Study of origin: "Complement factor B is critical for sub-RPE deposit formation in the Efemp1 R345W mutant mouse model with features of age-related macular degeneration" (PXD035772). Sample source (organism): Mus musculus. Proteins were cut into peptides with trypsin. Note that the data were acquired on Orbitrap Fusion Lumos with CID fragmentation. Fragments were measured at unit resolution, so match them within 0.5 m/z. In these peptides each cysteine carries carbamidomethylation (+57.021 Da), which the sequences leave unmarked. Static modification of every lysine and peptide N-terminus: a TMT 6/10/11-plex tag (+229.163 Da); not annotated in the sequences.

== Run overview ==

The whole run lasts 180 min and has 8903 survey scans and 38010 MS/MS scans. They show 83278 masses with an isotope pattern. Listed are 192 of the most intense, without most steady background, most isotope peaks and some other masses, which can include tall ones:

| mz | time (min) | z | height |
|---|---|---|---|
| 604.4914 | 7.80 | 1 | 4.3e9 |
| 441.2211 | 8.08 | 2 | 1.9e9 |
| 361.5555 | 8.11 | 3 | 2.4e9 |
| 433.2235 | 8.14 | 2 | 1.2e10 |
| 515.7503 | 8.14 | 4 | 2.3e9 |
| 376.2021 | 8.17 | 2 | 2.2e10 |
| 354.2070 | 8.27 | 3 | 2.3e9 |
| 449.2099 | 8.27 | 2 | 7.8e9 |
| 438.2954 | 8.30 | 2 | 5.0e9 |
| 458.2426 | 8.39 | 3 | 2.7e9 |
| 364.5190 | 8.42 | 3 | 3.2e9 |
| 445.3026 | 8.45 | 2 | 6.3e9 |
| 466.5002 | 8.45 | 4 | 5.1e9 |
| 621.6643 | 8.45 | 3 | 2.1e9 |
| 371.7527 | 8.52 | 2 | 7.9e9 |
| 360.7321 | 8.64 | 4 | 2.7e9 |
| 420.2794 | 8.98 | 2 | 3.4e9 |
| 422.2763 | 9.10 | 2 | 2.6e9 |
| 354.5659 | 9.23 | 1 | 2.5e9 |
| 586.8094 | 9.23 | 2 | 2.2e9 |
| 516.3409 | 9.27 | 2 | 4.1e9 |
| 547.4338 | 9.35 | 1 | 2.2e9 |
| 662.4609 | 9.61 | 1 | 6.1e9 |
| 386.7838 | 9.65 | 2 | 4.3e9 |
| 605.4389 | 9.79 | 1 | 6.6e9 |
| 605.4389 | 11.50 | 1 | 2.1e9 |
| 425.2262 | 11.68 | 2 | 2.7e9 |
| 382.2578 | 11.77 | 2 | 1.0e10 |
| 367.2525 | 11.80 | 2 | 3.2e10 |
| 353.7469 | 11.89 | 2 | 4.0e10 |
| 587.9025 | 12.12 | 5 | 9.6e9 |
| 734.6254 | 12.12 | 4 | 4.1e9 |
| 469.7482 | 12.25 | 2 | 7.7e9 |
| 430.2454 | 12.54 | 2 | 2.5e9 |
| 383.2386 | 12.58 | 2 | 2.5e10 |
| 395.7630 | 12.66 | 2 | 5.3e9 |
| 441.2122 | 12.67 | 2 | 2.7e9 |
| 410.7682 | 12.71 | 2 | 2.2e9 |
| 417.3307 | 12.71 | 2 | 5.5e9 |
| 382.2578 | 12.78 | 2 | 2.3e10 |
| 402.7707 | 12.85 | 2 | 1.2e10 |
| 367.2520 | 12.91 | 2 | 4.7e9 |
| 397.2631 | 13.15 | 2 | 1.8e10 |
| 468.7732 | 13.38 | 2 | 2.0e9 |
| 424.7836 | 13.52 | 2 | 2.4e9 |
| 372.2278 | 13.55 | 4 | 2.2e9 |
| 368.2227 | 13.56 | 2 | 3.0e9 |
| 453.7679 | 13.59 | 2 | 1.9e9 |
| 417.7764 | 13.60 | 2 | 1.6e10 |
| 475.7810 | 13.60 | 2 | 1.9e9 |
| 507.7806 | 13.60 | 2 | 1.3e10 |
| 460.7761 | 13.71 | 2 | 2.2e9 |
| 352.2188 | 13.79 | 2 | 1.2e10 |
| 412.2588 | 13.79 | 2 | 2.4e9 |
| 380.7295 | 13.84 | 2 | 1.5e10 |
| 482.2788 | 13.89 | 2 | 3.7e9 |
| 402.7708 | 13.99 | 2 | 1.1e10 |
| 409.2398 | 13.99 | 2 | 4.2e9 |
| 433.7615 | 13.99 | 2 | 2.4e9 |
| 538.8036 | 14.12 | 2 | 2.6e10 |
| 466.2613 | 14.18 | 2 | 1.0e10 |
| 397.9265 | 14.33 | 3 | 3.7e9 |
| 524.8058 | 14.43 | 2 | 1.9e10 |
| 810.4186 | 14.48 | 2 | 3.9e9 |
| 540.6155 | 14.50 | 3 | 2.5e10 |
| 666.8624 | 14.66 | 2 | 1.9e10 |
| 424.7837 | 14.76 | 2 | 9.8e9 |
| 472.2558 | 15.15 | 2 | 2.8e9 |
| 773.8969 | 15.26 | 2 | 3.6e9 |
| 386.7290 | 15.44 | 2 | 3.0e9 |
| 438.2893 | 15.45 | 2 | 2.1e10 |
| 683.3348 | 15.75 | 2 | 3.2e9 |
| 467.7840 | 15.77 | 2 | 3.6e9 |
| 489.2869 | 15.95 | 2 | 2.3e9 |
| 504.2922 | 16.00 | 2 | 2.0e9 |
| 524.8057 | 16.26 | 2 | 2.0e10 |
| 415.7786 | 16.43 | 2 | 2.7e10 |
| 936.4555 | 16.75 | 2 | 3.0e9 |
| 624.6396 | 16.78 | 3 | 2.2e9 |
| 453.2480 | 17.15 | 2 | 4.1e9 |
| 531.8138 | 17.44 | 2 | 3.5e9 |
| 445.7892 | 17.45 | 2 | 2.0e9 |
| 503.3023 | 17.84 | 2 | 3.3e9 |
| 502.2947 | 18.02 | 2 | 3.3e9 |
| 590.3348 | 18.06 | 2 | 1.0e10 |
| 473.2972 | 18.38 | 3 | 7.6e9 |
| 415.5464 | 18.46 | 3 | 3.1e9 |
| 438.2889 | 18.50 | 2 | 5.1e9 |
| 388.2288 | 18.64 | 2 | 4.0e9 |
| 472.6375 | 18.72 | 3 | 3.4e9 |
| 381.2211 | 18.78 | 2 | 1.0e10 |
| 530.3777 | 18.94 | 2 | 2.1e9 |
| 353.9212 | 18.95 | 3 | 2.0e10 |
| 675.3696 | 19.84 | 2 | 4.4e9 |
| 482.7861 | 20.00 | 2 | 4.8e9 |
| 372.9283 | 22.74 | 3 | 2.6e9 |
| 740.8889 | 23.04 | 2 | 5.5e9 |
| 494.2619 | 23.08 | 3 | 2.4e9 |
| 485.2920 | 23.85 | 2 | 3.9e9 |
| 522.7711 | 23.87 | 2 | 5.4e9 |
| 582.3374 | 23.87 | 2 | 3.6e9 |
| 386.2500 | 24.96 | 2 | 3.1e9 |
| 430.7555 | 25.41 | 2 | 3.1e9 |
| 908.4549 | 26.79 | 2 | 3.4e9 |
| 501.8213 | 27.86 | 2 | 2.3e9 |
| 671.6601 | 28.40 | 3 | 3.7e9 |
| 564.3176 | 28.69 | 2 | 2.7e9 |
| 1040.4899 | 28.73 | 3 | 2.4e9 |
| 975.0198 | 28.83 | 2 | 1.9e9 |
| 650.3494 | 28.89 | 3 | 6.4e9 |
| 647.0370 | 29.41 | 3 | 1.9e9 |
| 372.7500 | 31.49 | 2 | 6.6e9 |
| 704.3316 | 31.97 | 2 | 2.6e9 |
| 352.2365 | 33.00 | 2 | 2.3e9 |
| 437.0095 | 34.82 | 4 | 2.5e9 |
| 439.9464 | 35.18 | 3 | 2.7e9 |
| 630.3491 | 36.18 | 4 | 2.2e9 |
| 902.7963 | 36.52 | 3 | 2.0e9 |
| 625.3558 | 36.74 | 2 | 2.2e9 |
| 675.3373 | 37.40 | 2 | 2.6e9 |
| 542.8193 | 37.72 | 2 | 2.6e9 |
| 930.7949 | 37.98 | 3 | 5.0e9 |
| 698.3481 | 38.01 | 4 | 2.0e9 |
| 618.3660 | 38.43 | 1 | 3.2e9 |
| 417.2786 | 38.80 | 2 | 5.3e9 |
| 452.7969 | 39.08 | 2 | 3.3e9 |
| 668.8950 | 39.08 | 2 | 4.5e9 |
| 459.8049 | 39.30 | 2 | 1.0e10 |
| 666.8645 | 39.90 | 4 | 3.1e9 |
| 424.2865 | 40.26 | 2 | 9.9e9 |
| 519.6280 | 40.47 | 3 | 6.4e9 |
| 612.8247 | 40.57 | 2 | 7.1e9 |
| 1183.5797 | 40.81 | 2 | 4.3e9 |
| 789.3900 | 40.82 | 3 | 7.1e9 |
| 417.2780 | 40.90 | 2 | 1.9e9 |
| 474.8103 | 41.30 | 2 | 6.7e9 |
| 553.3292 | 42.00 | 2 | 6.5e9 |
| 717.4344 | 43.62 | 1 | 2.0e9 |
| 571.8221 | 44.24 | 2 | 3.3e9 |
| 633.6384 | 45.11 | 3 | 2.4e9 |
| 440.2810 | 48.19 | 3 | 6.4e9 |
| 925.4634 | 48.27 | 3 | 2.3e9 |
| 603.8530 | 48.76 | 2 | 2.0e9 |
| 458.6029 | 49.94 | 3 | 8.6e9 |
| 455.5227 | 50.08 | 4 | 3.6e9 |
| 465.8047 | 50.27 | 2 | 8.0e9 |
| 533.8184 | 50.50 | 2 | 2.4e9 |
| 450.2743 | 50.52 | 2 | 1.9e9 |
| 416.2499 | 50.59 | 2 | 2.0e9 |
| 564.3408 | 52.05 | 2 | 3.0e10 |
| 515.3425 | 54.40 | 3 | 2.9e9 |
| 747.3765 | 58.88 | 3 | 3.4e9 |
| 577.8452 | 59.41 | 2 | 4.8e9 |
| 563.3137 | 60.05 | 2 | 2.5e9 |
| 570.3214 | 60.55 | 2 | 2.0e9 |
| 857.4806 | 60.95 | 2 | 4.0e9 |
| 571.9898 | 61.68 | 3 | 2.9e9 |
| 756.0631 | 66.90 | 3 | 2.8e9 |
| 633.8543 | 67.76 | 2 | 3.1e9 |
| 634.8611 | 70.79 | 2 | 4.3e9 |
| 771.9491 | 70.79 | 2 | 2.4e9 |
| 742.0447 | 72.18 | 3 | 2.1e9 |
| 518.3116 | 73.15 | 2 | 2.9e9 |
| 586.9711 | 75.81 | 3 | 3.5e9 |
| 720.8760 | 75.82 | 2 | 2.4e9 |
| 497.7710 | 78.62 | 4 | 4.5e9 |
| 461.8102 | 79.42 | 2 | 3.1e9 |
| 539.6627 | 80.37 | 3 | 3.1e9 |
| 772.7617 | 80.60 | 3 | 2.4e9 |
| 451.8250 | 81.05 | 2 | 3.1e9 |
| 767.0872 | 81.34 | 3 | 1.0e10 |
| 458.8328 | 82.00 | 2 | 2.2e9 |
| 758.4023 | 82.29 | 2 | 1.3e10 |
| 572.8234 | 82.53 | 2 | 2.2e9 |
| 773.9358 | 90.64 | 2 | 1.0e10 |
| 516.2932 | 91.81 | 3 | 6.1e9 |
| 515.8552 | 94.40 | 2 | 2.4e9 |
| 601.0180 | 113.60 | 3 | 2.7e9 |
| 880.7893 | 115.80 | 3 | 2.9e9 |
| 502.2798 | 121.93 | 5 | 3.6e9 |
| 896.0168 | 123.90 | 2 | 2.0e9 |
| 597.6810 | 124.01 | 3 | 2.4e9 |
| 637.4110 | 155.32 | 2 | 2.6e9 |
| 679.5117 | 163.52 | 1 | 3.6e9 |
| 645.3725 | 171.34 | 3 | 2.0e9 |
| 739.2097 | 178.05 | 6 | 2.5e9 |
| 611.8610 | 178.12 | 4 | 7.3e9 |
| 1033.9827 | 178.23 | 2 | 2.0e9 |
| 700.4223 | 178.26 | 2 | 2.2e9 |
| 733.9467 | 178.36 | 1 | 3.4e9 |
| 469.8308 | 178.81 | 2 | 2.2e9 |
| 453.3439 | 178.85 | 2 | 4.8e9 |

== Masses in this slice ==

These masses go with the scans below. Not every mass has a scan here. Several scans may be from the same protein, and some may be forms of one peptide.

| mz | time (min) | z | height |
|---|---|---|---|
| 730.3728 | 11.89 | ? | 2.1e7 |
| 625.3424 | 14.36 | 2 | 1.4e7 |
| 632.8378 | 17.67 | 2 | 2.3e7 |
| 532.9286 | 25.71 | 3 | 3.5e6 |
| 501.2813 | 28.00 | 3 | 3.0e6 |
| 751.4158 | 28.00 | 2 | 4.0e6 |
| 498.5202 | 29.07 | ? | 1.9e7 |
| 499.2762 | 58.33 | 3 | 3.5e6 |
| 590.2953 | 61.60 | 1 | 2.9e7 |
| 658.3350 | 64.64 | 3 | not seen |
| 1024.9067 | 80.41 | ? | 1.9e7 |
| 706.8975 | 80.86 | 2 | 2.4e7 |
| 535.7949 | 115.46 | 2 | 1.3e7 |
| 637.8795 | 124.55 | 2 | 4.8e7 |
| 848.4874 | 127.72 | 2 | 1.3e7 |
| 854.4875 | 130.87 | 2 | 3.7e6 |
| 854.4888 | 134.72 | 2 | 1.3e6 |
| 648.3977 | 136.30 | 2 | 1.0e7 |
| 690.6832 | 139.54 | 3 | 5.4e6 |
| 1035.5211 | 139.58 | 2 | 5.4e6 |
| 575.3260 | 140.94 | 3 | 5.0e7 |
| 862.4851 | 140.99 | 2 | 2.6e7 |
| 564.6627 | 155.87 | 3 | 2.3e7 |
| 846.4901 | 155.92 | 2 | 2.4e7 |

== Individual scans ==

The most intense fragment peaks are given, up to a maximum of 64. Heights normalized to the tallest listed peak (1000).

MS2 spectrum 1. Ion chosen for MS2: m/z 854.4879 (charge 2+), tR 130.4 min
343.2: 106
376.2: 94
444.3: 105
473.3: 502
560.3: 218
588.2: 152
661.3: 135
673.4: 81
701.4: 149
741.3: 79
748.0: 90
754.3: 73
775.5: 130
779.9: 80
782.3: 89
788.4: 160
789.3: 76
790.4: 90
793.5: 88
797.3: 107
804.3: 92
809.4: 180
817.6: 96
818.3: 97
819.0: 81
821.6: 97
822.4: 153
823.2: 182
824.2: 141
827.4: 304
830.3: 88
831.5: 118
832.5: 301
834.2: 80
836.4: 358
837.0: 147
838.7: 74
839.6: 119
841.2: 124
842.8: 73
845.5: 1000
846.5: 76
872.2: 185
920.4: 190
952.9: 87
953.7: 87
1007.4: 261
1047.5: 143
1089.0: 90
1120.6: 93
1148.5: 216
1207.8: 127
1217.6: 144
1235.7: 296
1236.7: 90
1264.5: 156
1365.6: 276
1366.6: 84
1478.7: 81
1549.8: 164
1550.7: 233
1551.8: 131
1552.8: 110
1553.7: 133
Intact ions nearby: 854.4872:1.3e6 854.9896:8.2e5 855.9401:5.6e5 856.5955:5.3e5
First choice: LTGSLSGW(ox)TSPK, probability 75%
Protein: Aconitate hydratase, mitochondrial (Aco2, Q99KI0), if the peptide is right
Assignments:
473.3,y2 or a3
827.4,b7-H2O
1235.7,b10
1365.6,y11
1007.4,y7
560.3,y3
1148.5,b9
920.4,y6
788.4,b6
1264.5,y10
588.2,b4
701.4,b5
1217.6,b10-H2O
1047.5,b8
661.3,y4
343.2,b1
444.3,b2
376.2,y1
1120.6,y8
1236.7,b10 iso1
1366.6,y11 iso1
673.4,a5
789.3,b6 iso1

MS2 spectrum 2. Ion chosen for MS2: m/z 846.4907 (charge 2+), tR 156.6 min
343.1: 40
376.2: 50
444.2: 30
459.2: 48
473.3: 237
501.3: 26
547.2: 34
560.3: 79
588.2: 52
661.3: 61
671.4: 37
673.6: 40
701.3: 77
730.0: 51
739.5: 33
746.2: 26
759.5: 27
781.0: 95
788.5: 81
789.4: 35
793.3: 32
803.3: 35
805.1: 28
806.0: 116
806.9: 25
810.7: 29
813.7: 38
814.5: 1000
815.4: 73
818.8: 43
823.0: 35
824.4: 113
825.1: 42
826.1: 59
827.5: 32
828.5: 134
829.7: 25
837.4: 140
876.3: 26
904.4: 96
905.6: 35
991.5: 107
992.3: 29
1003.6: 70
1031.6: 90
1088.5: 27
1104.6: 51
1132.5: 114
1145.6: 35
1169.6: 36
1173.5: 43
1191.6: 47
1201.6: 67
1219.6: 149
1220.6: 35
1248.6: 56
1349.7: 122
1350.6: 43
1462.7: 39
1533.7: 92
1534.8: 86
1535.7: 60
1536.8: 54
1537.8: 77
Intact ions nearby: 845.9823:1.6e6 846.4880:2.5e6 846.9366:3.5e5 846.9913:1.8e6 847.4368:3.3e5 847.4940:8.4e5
First choice: LTGSLSGWTSPK, probability 99%
Protein: Aconitate hydratase, mitochondrial (Aco2, Q99KI0)
Assignments:
473.3,y2 or a3
1219.6,b10
837.4,p-H2O^2
1349.7,y11
1132.5,b9
991.5,y7
904.4,y6
1031.6,b8
788.5,b6
701.3,b5
1003.6,a8
1201.6,b10-H2O
661.3,y4
1248.6,y10
588.2,b4
376.2,y1
1173.5,y9-H2O
1350.6,y11 iso1
343.1,b1
1220.6,b10 iso1
789.4,b6 iso1
905.6,y6 iso1
827.5,b7-H2O
444.2,b2
992.3,y7 iso1
501.3,b3

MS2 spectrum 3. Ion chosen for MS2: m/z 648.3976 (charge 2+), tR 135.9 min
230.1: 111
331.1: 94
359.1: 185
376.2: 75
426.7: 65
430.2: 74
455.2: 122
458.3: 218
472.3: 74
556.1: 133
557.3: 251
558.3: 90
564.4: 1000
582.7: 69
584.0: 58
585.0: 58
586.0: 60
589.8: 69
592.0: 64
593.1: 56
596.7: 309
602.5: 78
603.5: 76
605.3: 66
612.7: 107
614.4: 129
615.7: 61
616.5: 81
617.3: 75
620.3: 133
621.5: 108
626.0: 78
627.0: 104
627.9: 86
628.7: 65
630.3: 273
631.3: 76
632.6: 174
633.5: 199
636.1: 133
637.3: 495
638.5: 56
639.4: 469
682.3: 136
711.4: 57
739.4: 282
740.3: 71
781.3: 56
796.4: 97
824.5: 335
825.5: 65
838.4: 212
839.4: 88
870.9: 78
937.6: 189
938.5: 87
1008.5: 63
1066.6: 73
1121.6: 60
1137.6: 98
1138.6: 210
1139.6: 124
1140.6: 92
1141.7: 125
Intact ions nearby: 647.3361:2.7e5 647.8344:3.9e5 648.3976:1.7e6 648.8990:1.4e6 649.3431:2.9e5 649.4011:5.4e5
First choice: EVVGPLPSLR, probability 99%
Protein: Zinc finger protein castor homolog 1 (Casz1, Q9CWL2)
Assignments:
639.4,p-H2O^2
824.5,b6
739.4,y7
557.3,b3
458.3,b2
838.4,y8
937.6,y9
359.1,b1
682.3,y6
614.4,b4
455.2,y4-NH3
331.1,a1
558.3,b3 iso1
839.4,y8 iso1
938.5,y9 iso1
472.3,y4
430.2,a2
740.3,y7 iso1
825.5,b6 iso1
1008.5,b8
1121.6,b9
711.4,b5

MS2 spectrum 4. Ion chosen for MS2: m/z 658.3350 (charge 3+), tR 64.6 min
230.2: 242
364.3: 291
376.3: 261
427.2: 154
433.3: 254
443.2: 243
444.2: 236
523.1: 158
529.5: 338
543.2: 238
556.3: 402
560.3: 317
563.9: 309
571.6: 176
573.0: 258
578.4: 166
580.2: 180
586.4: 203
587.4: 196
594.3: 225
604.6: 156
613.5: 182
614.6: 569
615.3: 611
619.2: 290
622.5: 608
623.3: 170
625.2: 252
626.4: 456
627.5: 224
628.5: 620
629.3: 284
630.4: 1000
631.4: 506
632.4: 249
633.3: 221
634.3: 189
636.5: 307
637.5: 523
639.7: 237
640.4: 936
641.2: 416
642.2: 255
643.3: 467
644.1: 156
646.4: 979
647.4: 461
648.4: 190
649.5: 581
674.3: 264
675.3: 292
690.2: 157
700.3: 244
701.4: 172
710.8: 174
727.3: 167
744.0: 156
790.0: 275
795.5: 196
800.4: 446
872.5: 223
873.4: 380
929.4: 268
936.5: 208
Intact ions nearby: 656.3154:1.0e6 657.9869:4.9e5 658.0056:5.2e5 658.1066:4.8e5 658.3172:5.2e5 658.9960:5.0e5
First choice: unidentified

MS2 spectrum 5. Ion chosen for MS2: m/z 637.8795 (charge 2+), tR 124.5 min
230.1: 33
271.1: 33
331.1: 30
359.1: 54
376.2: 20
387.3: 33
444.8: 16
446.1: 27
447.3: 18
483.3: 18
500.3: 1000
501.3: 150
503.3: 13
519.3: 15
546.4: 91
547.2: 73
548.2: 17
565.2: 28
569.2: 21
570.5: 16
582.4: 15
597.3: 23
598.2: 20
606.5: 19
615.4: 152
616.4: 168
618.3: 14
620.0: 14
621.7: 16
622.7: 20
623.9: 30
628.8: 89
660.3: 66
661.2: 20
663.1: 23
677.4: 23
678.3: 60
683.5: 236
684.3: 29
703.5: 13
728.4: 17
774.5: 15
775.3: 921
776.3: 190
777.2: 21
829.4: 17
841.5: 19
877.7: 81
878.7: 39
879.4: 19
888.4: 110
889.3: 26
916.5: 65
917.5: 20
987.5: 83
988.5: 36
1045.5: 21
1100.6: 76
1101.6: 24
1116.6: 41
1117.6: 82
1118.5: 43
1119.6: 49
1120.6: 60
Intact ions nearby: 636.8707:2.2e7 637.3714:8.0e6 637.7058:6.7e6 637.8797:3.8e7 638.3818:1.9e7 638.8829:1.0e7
First choice: ESTLDLVLR, probability 99%
Protein: a variant or close relative of Ubiquitin-ribosomal protein eS31 fusion protein (Rps27a, P62983)
Assignments:
500.3,y4
775.3,b5
776.3,b5 iso1
615.4,y5
501.3,y4 iso1
888.4,b6
628.8,p-H2O^2
987.5,b7
1100.6,b8
547.2,b3
660.3,b4
916.5,y8
359.1,b1
988.5,b7 iso1
271.1,y2-NH3
387.3,y3
331.1,a1
446.1,b2
889.3,b6 iso1
1101.6,b8 iso1
597.3,y5-H2O
917.5,y8 iso1
661.2,b4 iso1
548.2,b3 iso1

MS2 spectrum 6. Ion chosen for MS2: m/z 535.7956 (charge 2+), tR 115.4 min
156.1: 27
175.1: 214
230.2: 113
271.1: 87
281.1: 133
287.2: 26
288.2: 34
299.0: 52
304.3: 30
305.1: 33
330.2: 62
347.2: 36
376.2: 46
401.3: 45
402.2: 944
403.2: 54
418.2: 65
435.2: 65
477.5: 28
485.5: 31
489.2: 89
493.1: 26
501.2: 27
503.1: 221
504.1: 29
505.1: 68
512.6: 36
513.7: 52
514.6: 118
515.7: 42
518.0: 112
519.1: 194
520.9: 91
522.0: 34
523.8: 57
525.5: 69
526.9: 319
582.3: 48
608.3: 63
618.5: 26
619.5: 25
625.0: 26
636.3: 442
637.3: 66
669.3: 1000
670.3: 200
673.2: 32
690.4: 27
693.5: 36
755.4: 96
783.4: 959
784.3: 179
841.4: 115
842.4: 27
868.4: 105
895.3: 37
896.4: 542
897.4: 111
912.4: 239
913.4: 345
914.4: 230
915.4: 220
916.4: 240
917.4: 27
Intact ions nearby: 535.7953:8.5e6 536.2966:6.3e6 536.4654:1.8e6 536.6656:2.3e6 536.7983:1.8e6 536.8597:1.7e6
First choice: GDSFFIR, probability 90%
Protein: Tight junction protein 2 (Tjp2, Q9Z0U1)
Assignments:
669.3,y5
783.4,b5
402.2,b2
896.4,b6
636.3,b4
526.9,p-H2O^2
175.1,y1
670.3,y5 iso1
784.3,y6
897.4,b6 iso1
868.4,a6
755.4,a5
489.2,b3
271.1,y2-NH3
637.3,b4 iso1
435.2,y3
418.2,y3-NH3
608.3,a4
403.2,b2 iso1
582.3,y4
288.2,y2
287.2,b1

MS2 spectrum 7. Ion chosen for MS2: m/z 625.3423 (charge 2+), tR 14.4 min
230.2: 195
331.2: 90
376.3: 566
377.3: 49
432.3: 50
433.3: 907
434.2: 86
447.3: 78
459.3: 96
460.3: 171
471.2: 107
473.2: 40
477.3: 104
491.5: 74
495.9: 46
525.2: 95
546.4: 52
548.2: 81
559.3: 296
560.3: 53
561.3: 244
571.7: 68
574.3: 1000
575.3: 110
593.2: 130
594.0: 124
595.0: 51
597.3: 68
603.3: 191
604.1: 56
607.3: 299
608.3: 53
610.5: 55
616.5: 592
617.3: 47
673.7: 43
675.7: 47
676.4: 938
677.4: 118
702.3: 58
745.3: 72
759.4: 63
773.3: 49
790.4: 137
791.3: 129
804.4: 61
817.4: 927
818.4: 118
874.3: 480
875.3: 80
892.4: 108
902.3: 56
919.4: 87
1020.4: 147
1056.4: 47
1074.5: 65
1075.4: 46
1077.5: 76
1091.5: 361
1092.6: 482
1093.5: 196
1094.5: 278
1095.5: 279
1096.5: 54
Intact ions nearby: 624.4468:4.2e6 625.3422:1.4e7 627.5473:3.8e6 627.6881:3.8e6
First choice: TENQDGK, probability 99%
Protein: Secretogranin-3 (Scg3, P47867)
Assignments:
574.3,b3
676.4,y4
817.4,b5
433.3,y2
616.5,p-H2O^2
376.3,y1
874.3,b6
460.3,b2
790.4,y5
818.4,b5 iso1
677.4,y4 iso1
575.3,b3 iso1
331.2,b1
919.4,y6
434.2,y2 iso1
548.2,y3
875.3,b6 iso1
702.3,b4
546.4,a3
432.3,a2
377.3,y1 iso1
773.3,y5-NH3

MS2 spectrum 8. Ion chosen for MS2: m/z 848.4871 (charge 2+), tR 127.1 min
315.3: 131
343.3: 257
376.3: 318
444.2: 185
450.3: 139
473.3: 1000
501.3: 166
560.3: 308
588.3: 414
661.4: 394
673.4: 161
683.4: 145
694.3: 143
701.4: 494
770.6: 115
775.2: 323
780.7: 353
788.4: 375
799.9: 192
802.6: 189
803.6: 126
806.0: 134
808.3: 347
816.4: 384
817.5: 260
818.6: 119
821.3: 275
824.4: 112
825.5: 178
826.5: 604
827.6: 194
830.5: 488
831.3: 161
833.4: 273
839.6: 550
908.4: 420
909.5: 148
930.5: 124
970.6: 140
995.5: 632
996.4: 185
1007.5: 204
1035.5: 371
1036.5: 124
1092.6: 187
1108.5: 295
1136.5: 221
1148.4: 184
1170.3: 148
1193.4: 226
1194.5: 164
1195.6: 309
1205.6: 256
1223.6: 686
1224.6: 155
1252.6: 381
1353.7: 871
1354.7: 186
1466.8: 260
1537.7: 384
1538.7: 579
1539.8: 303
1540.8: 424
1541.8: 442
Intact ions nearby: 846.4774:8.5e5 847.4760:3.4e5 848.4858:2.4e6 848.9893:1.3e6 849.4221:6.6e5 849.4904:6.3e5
Compared with scan 2, the neutral mass is about 3.99 Da heavier. The peaks in common include scan 2's b1, b2, b3, b4, b5, b6, y1 and y4. Shifted by that mass: scan 2's b8 to 1035.5, b9 to 1136.5, b10 to 1223.6, y6 to 908.4, y7 to 995.5.
First choice: LTGSLSGW(kyn)TSPK, probability 90%
Protein: Aconitate hydratase, mitochondrial (Aco2, Q99KI0)
Assignments:
473.3,y2 or a3
1353.7,y11
1223.6,b10
995.5,y7
839.6,p-H2O^2
701.4,b5
908.4,y6
588.3,b4
661.4,y4
1252.6,y10
788.4,b6
1035.5,b8
376.3,y1
1195.6,y9
560.3,y3
1108.5,y8
833.4,y5-H2O
343.3,b1
1205.6,b10-H2O
1136.5,b9
1007.5,a8
1354.7,y11 iso1
444.2,b2
996.4,y7 iso1
501.3,b3
673.4,a5
1224.6,b10 iso1
909.5,y6 iso1
683.4,b5-H2O
315.3,a1
1036.5,b8 iso1

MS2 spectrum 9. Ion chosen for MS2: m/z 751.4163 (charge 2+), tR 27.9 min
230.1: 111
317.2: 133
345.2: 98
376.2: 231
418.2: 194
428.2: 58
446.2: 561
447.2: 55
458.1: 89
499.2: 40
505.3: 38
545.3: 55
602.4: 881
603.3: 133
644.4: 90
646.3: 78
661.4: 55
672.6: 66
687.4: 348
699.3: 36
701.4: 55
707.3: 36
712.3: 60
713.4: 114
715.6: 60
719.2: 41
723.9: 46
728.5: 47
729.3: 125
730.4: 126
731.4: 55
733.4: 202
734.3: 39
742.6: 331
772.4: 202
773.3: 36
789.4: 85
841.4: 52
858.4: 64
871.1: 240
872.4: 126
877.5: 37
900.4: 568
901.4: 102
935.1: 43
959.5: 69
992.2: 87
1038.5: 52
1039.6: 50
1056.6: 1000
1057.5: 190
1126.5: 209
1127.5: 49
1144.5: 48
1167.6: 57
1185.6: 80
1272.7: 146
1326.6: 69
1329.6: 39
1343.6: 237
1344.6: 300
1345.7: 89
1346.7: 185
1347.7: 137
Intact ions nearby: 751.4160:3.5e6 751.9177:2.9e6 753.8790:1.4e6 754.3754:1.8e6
First choice: SEPTQQPEK, probability 99%
Protein: Atlastin-1 (Atl1, Q8BH66)
Assignments:
1056.6,y7
602.4,y3
900.4,b6
446.2,b2
742.6,p-H2O^2
376.2,y1
1126.5,b8
772.4,b5
418.2,a2
1057.5,y7 iso1
317.2,b1
603.3,y3 iso1
730.4,y4
872.4,a6
713.4,y4-NH3
901.4,b6 iso1
644.4,b4
1185.6,y8
959.5,y6
858.4,y5
712.3,y4-H2O
428.2,b2-H2O
1167.6,y8-H2O
731.4,y4 iso1
447.2,b2 iso1
841.4,y5-NH3
1038.5,y7-H2O
1127.5,b8 iso1
505.3,y2
773.3,b5 iso1

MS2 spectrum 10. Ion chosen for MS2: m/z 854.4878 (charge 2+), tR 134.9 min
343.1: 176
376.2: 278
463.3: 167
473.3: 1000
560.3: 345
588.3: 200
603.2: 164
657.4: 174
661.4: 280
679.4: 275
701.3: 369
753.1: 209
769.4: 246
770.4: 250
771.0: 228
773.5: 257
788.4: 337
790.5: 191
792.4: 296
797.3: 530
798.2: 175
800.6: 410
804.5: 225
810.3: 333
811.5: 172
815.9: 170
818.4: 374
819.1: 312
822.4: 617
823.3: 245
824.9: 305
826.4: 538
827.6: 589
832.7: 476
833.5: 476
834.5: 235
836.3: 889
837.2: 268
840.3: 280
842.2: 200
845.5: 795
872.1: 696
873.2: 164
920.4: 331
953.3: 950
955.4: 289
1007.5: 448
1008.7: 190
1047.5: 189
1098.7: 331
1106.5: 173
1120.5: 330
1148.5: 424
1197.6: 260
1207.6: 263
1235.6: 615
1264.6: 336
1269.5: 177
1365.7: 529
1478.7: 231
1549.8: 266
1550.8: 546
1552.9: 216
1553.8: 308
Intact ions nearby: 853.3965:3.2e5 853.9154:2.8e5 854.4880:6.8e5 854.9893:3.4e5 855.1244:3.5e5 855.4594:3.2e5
Compared with scan 2, the neutral mass is about 15.99 Da heavier. The peaks in common include that scan's b1, b4, b5, b6, y1 and y4. Shifted by that mass: scan 2's b8 to 1047.5, b9 to 1148.5, b10 to 1235.6, y6 to 920.4, y7 to 1007.5.
First choice: LTGSLSGW(ox)TSPK, probability 75%
Protein: Aconitate hydratase, mitochondrial (Aco2, Q99KI0), if the peptide is right
Assignments:
473.3,y2 or a3
1235.6,b10
1365.7,y11
1007.5,y7
1148.5,b9
701.3,b5
560.3,y3
788.4,b6
1264.6,y10
920.4,y6
1120.5,y8
661.4,y4
376.2,y1
1207.6,y9
770.4,b6-H2O
588.3,b4
1047.5,b8
343.1,b1

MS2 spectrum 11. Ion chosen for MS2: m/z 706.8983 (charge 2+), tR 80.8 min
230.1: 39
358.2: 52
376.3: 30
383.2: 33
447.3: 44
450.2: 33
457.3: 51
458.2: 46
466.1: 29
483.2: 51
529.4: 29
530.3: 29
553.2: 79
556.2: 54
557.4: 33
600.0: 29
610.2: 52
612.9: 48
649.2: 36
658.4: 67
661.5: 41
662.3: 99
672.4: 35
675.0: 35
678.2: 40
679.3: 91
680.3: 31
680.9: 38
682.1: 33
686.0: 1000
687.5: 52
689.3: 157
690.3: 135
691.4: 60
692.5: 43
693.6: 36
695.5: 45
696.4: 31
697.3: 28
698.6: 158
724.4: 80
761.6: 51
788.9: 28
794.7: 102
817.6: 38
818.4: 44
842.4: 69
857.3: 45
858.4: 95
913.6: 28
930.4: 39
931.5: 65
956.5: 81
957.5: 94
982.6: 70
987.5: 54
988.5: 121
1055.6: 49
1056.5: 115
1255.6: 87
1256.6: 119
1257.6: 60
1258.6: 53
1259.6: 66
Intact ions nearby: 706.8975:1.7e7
First choice: QVVCTIGPPGR, probability 90%
Protein: Papilin (Papln, Q9EPX2)
Assignments:
1056.5,a8
679.3,y7-H2O
956.5,y9
556.2,b3
987.5,b7
358.2,b1
457.3,b2
483.2,y5
1055.6,y10
857.3,y8
930.4,b6
817.6,b5
913.6,b6-NH3

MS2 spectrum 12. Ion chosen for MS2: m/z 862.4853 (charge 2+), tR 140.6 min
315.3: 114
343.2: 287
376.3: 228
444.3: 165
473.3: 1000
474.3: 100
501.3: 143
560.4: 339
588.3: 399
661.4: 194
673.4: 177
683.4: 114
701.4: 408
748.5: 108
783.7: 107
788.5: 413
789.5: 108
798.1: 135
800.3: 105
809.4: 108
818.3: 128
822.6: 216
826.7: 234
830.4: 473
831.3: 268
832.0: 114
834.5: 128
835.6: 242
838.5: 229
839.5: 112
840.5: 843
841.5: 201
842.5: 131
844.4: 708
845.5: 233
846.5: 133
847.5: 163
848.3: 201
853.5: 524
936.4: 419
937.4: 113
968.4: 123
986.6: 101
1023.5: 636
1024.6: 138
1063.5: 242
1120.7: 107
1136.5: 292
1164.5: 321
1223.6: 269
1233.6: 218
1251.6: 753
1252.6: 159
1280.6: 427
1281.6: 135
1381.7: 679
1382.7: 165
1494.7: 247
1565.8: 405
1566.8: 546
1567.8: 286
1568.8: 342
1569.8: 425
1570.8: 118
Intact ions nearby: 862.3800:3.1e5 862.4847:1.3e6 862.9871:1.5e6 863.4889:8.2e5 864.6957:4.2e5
Compared with scan 2, the neutral mass is about 31.99 Da heavier. Recurring here: that scan's b1, b2, b3, b4, b5, b6, y1 and y4. Shifted by that mass: that scan's b8 to 1063.5, b9 to 1164.5, b10 to 1251.6, y6 to 936.4, y7 to 1023.5.
First choice: LTGSLSGW(diox)TSPK, probability 85%
Protein: Aconitate hydratase, mitochondrial (Aco2, Q99KI0)
Assignments:
473.3,y2 or a3
1251.6,b10
1381.7,y11
1023.5,y7
853.5,p-H2O^2
1280.6,y10
936.4,y6
788.5,b6
701.4,b5
588.3,b4
560.4,y3
1164.5,b9
1136.5,y8
343.2,b1
1223.6,y9
1063.5,b8
845.5,b7
376.3,y1
1233.6,b10-H2O
661.4,y4
673.4,a5
444.3,b2
1382.7,y11 iso1
1252.6,b10 iso1
501.3,b3
1024.6,y7 iso1
1281.6,y10 iso1
846.5,b7 iso1
315.3,a1
683.4,b5-H2O
937.4,y6 iso1
789.5,b6 iso1

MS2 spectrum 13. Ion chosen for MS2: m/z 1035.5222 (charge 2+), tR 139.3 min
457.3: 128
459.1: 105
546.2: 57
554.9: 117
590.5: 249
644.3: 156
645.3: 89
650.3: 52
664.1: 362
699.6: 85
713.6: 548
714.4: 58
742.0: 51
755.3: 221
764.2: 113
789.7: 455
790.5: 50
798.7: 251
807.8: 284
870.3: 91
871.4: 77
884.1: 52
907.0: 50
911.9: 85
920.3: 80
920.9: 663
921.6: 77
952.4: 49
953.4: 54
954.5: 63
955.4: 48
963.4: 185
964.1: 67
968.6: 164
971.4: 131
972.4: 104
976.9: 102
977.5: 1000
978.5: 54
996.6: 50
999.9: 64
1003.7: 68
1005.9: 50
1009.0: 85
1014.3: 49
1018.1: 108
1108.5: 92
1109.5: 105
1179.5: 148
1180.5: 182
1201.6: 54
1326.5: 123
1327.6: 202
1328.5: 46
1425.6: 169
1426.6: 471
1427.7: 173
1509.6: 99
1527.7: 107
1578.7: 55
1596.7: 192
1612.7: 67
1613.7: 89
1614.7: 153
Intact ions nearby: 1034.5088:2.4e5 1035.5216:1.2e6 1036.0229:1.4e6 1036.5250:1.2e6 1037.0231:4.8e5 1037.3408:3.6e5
First choice: NDANPETHAFVTSPEIV, probability 99%
Protein: Aconitate hydratase, mitochondrial (Aco2, Q99KI0)
Assignments:
977.5,b16^2
713.6,b11^2 or y13^2
1426.6,y13
664.1,b10^2
1596.7,b13-NH3
1427.7,y13 iso1
1425.6,b11
644.3,b4
1179.5,b9
971.4,b7
457.3,y4
1326.5,b10
554.9,b8^2
459.1,b2
1509.6,b12-NH3
1108.5,b8
870.3,b6
645.3,y6
1613.7,b13
920.3,b15^2
954.5,b7-NH3
953.4,b7-H2O
955.4,b7-NH3 iso1

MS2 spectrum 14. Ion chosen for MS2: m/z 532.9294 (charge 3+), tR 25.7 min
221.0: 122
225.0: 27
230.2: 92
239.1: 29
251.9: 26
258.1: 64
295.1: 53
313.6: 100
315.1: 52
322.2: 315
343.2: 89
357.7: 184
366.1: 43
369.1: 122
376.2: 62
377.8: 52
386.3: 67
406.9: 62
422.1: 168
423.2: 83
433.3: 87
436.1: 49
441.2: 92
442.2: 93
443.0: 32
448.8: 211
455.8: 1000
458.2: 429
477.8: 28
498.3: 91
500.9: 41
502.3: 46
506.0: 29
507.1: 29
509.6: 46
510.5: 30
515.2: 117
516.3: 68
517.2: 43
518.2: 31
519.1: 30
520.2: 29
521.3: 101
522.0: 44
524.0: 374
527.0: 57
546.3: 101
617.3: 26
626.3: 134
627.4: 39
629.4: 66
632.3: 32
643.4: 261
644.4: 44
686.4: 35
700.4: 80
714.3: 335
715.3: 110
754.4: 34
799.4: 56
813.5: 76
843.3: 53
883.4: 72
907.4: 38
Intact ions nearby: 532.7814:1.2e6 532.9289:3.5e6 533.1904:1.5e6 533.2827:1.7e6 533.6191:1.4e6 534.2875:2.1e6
First choice: GPGGQQEPDW(kyn)HR, probability 90%
Protein: Papilin (Papln, Q9EPX2)
Assignments:
714.3,y5
643.4,b10^2
357.7,y5^2
422.1,y6^2
626.3,b5
715.3,y5 iso1
313.6,b5^2
442.2,b7^2
441.2,b3
498.3,b4
433.3,b7-H2O^2
883.4,b7
843.3,y6
502.3,y3
627.4,b5 iso1
754.4,b6
617.3,y4

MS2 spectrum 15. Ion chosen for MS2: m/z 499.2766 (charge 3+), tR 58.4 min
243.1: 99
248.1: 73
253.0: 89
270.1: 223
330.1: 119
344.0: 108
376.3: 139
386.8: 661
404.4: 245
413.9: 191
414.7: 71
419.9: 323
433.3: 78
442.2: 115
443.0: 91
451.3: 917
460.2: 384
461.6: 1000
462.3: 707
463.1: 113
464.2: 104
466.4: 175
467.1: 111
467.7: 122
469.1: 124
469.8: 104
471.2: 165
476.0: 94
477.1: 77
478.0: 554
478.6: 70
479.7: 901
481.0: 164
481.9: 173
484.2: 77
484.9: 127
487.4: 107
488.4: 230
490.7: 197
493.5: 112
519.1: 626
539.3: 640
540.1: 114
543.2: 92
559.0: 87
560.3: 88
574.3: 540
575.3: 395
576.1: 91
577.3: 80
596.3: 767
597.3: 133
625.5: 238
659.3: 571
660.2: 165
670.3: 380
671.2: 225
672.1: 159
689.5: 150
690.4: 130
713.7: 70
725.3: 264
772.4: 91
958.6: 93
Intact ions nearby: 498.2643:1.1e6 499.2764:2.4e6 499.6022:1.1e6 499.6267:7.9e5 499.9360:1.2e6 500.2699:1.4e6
First choice: DDPLHDPTK, probability 99%
Protein: Protein shisa-9 (Shisa9, Q9CZN4)
Assignments:
461.6,b6^2
539.3,b3-H2O
519.1,y7^2
574.3,y3
460.2,b2
670.3,b4
404.4,b5^2
413.9,y5^2
689.5,y4
376.3,y1
442.2,b2-H2O
540.1,b3-H2O iso1
493.5,p-H2O^3

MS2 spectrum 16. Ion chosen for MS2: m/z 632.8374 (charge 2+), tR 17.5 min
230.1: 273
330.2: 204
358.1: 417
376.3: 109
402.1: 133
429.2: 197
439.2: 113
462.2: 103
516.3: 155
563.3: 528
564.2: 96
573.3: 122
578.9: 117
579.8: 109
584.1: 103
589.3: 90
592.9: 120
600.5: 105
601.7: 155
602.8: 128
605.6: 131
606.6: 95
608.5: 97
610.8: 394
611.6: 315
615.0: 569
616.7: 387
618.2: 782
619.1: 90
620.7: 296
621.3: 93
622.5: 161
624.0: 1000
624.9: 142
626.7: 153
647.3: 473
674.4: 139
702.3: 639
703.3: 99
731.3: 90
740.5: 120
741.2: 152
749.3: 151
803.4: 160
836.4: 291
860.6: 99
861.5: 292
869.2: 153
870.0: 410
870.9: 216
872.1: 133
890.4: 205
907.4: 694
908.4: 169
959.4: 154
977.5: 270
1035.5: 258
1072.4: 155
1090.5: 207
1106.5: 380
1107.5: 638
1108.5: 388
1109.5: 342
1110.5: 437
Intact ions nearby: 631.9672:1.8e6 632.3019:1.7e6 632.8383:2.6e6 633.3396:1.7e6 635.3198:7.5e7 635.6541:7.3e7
First choice: QASGETSSLR, probability 99%
Protein: Zinc finger protein castor homolog 1 (Casz1, Q9CWL2)
Assignments:
624.0,p-H2O^2
907.4,y9
702.3,b5
563.3,y5
358.1,b1
836.4,y8
977.5,b8
1090.5,b9
890.4,b7
330.2,a1
429.2,b2
908.4,y9 iso1
803.4,b6
1072.4,b9-H2O
516.3,b3
959.4,b8-H2O
749.3,y7
674.4,y6-H2O or a5
573.3,b4
462.2,y4
703.3,b5 iso1
564.2,y5 iso1

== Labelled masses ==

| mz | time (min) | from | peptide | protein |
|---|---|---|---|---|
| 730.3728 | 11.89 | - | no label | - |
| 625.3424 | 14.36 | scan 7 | TENQDGK | Scg3 |
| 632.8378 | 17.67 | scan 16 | QASGETSSLR | Casz1 |
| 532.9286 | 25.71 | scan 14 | GPGGQQEPDW(kyn)HR | Papln |
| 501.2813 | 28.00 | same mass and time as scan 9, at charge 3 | SEPTQQPEK | Atl1 |
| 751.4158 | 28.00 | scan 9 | SEPTQQPEK | Atl1 |
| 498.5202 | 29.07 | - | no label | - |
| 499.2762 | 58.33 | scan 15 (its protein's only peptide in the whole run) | DDPLHDPTK | Shisa9 (rests on one peptide) |
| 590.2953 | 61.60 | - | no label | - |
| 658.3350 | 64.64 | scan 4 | no label | - |
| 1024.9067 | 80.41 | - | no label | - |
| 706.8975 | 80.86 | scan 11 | QVVCTIGPPGR | Papln |
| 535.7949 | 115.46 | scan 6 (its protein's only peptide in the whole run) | GDSFFIR | Tjp2 (rests on one peptide) |
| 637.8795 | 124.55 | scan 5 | ESTLDLVLR | a variant or close relative of Rps27a |
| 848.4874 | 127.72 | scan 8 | LTGSLSGW(kyn)TSPK | Aco2 |
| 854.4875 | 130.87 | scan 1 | LTGSLSGW(ox)TSPK (uncertain) | Aco2, if the peptide is right |
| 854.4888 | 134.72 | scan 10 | LTGSLSGW(ox)TSPK (uncertain) | Aco2, if the peptide is right |
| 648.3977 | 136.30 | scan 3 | EVVGPLPSLR | Casz1 |
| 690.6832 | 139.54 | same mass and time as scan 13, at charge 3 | NDANPETHAFVTSPEIV | Aco2 |
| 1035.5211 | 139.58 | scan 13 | NDANPETHAFVTSPEIV | Aco2 |
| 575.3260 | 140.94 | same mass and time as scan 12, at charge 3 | LTGSLSGW(diox)TSPK | Aco2 |
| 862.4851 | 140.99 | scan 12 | LTGSLSGW(diox)TSPK | Aco2 |
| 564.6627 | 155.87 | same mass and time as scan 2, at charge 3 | LTGSLSGWTSPK | Aco2 |
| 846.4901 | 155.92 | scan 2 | LTGSLSGWTSPK | Aco2 |

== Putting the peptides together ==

- Scans 2, 8, 12 and 13: 2 peptides of Aconitate hydratase, mitochondrial (Aco2, Q99KI0). These scans cover residues 234-245 and 480-496 of its 780 residues. Scans 1 and 10 may belong here too.
- Scans 3 and 16: 2 peptides of Zinc finger protein castor homolog 1 (Casz1, Q9CWL2). These scans cover residues 165-174 and 267-276 of its 1761 residues.
- Scans 11 and 14: 2 peptides of Papilin (Papln, Q9EPX2). These scans cover residues 509-519 and 826-837 of its 1280 residues.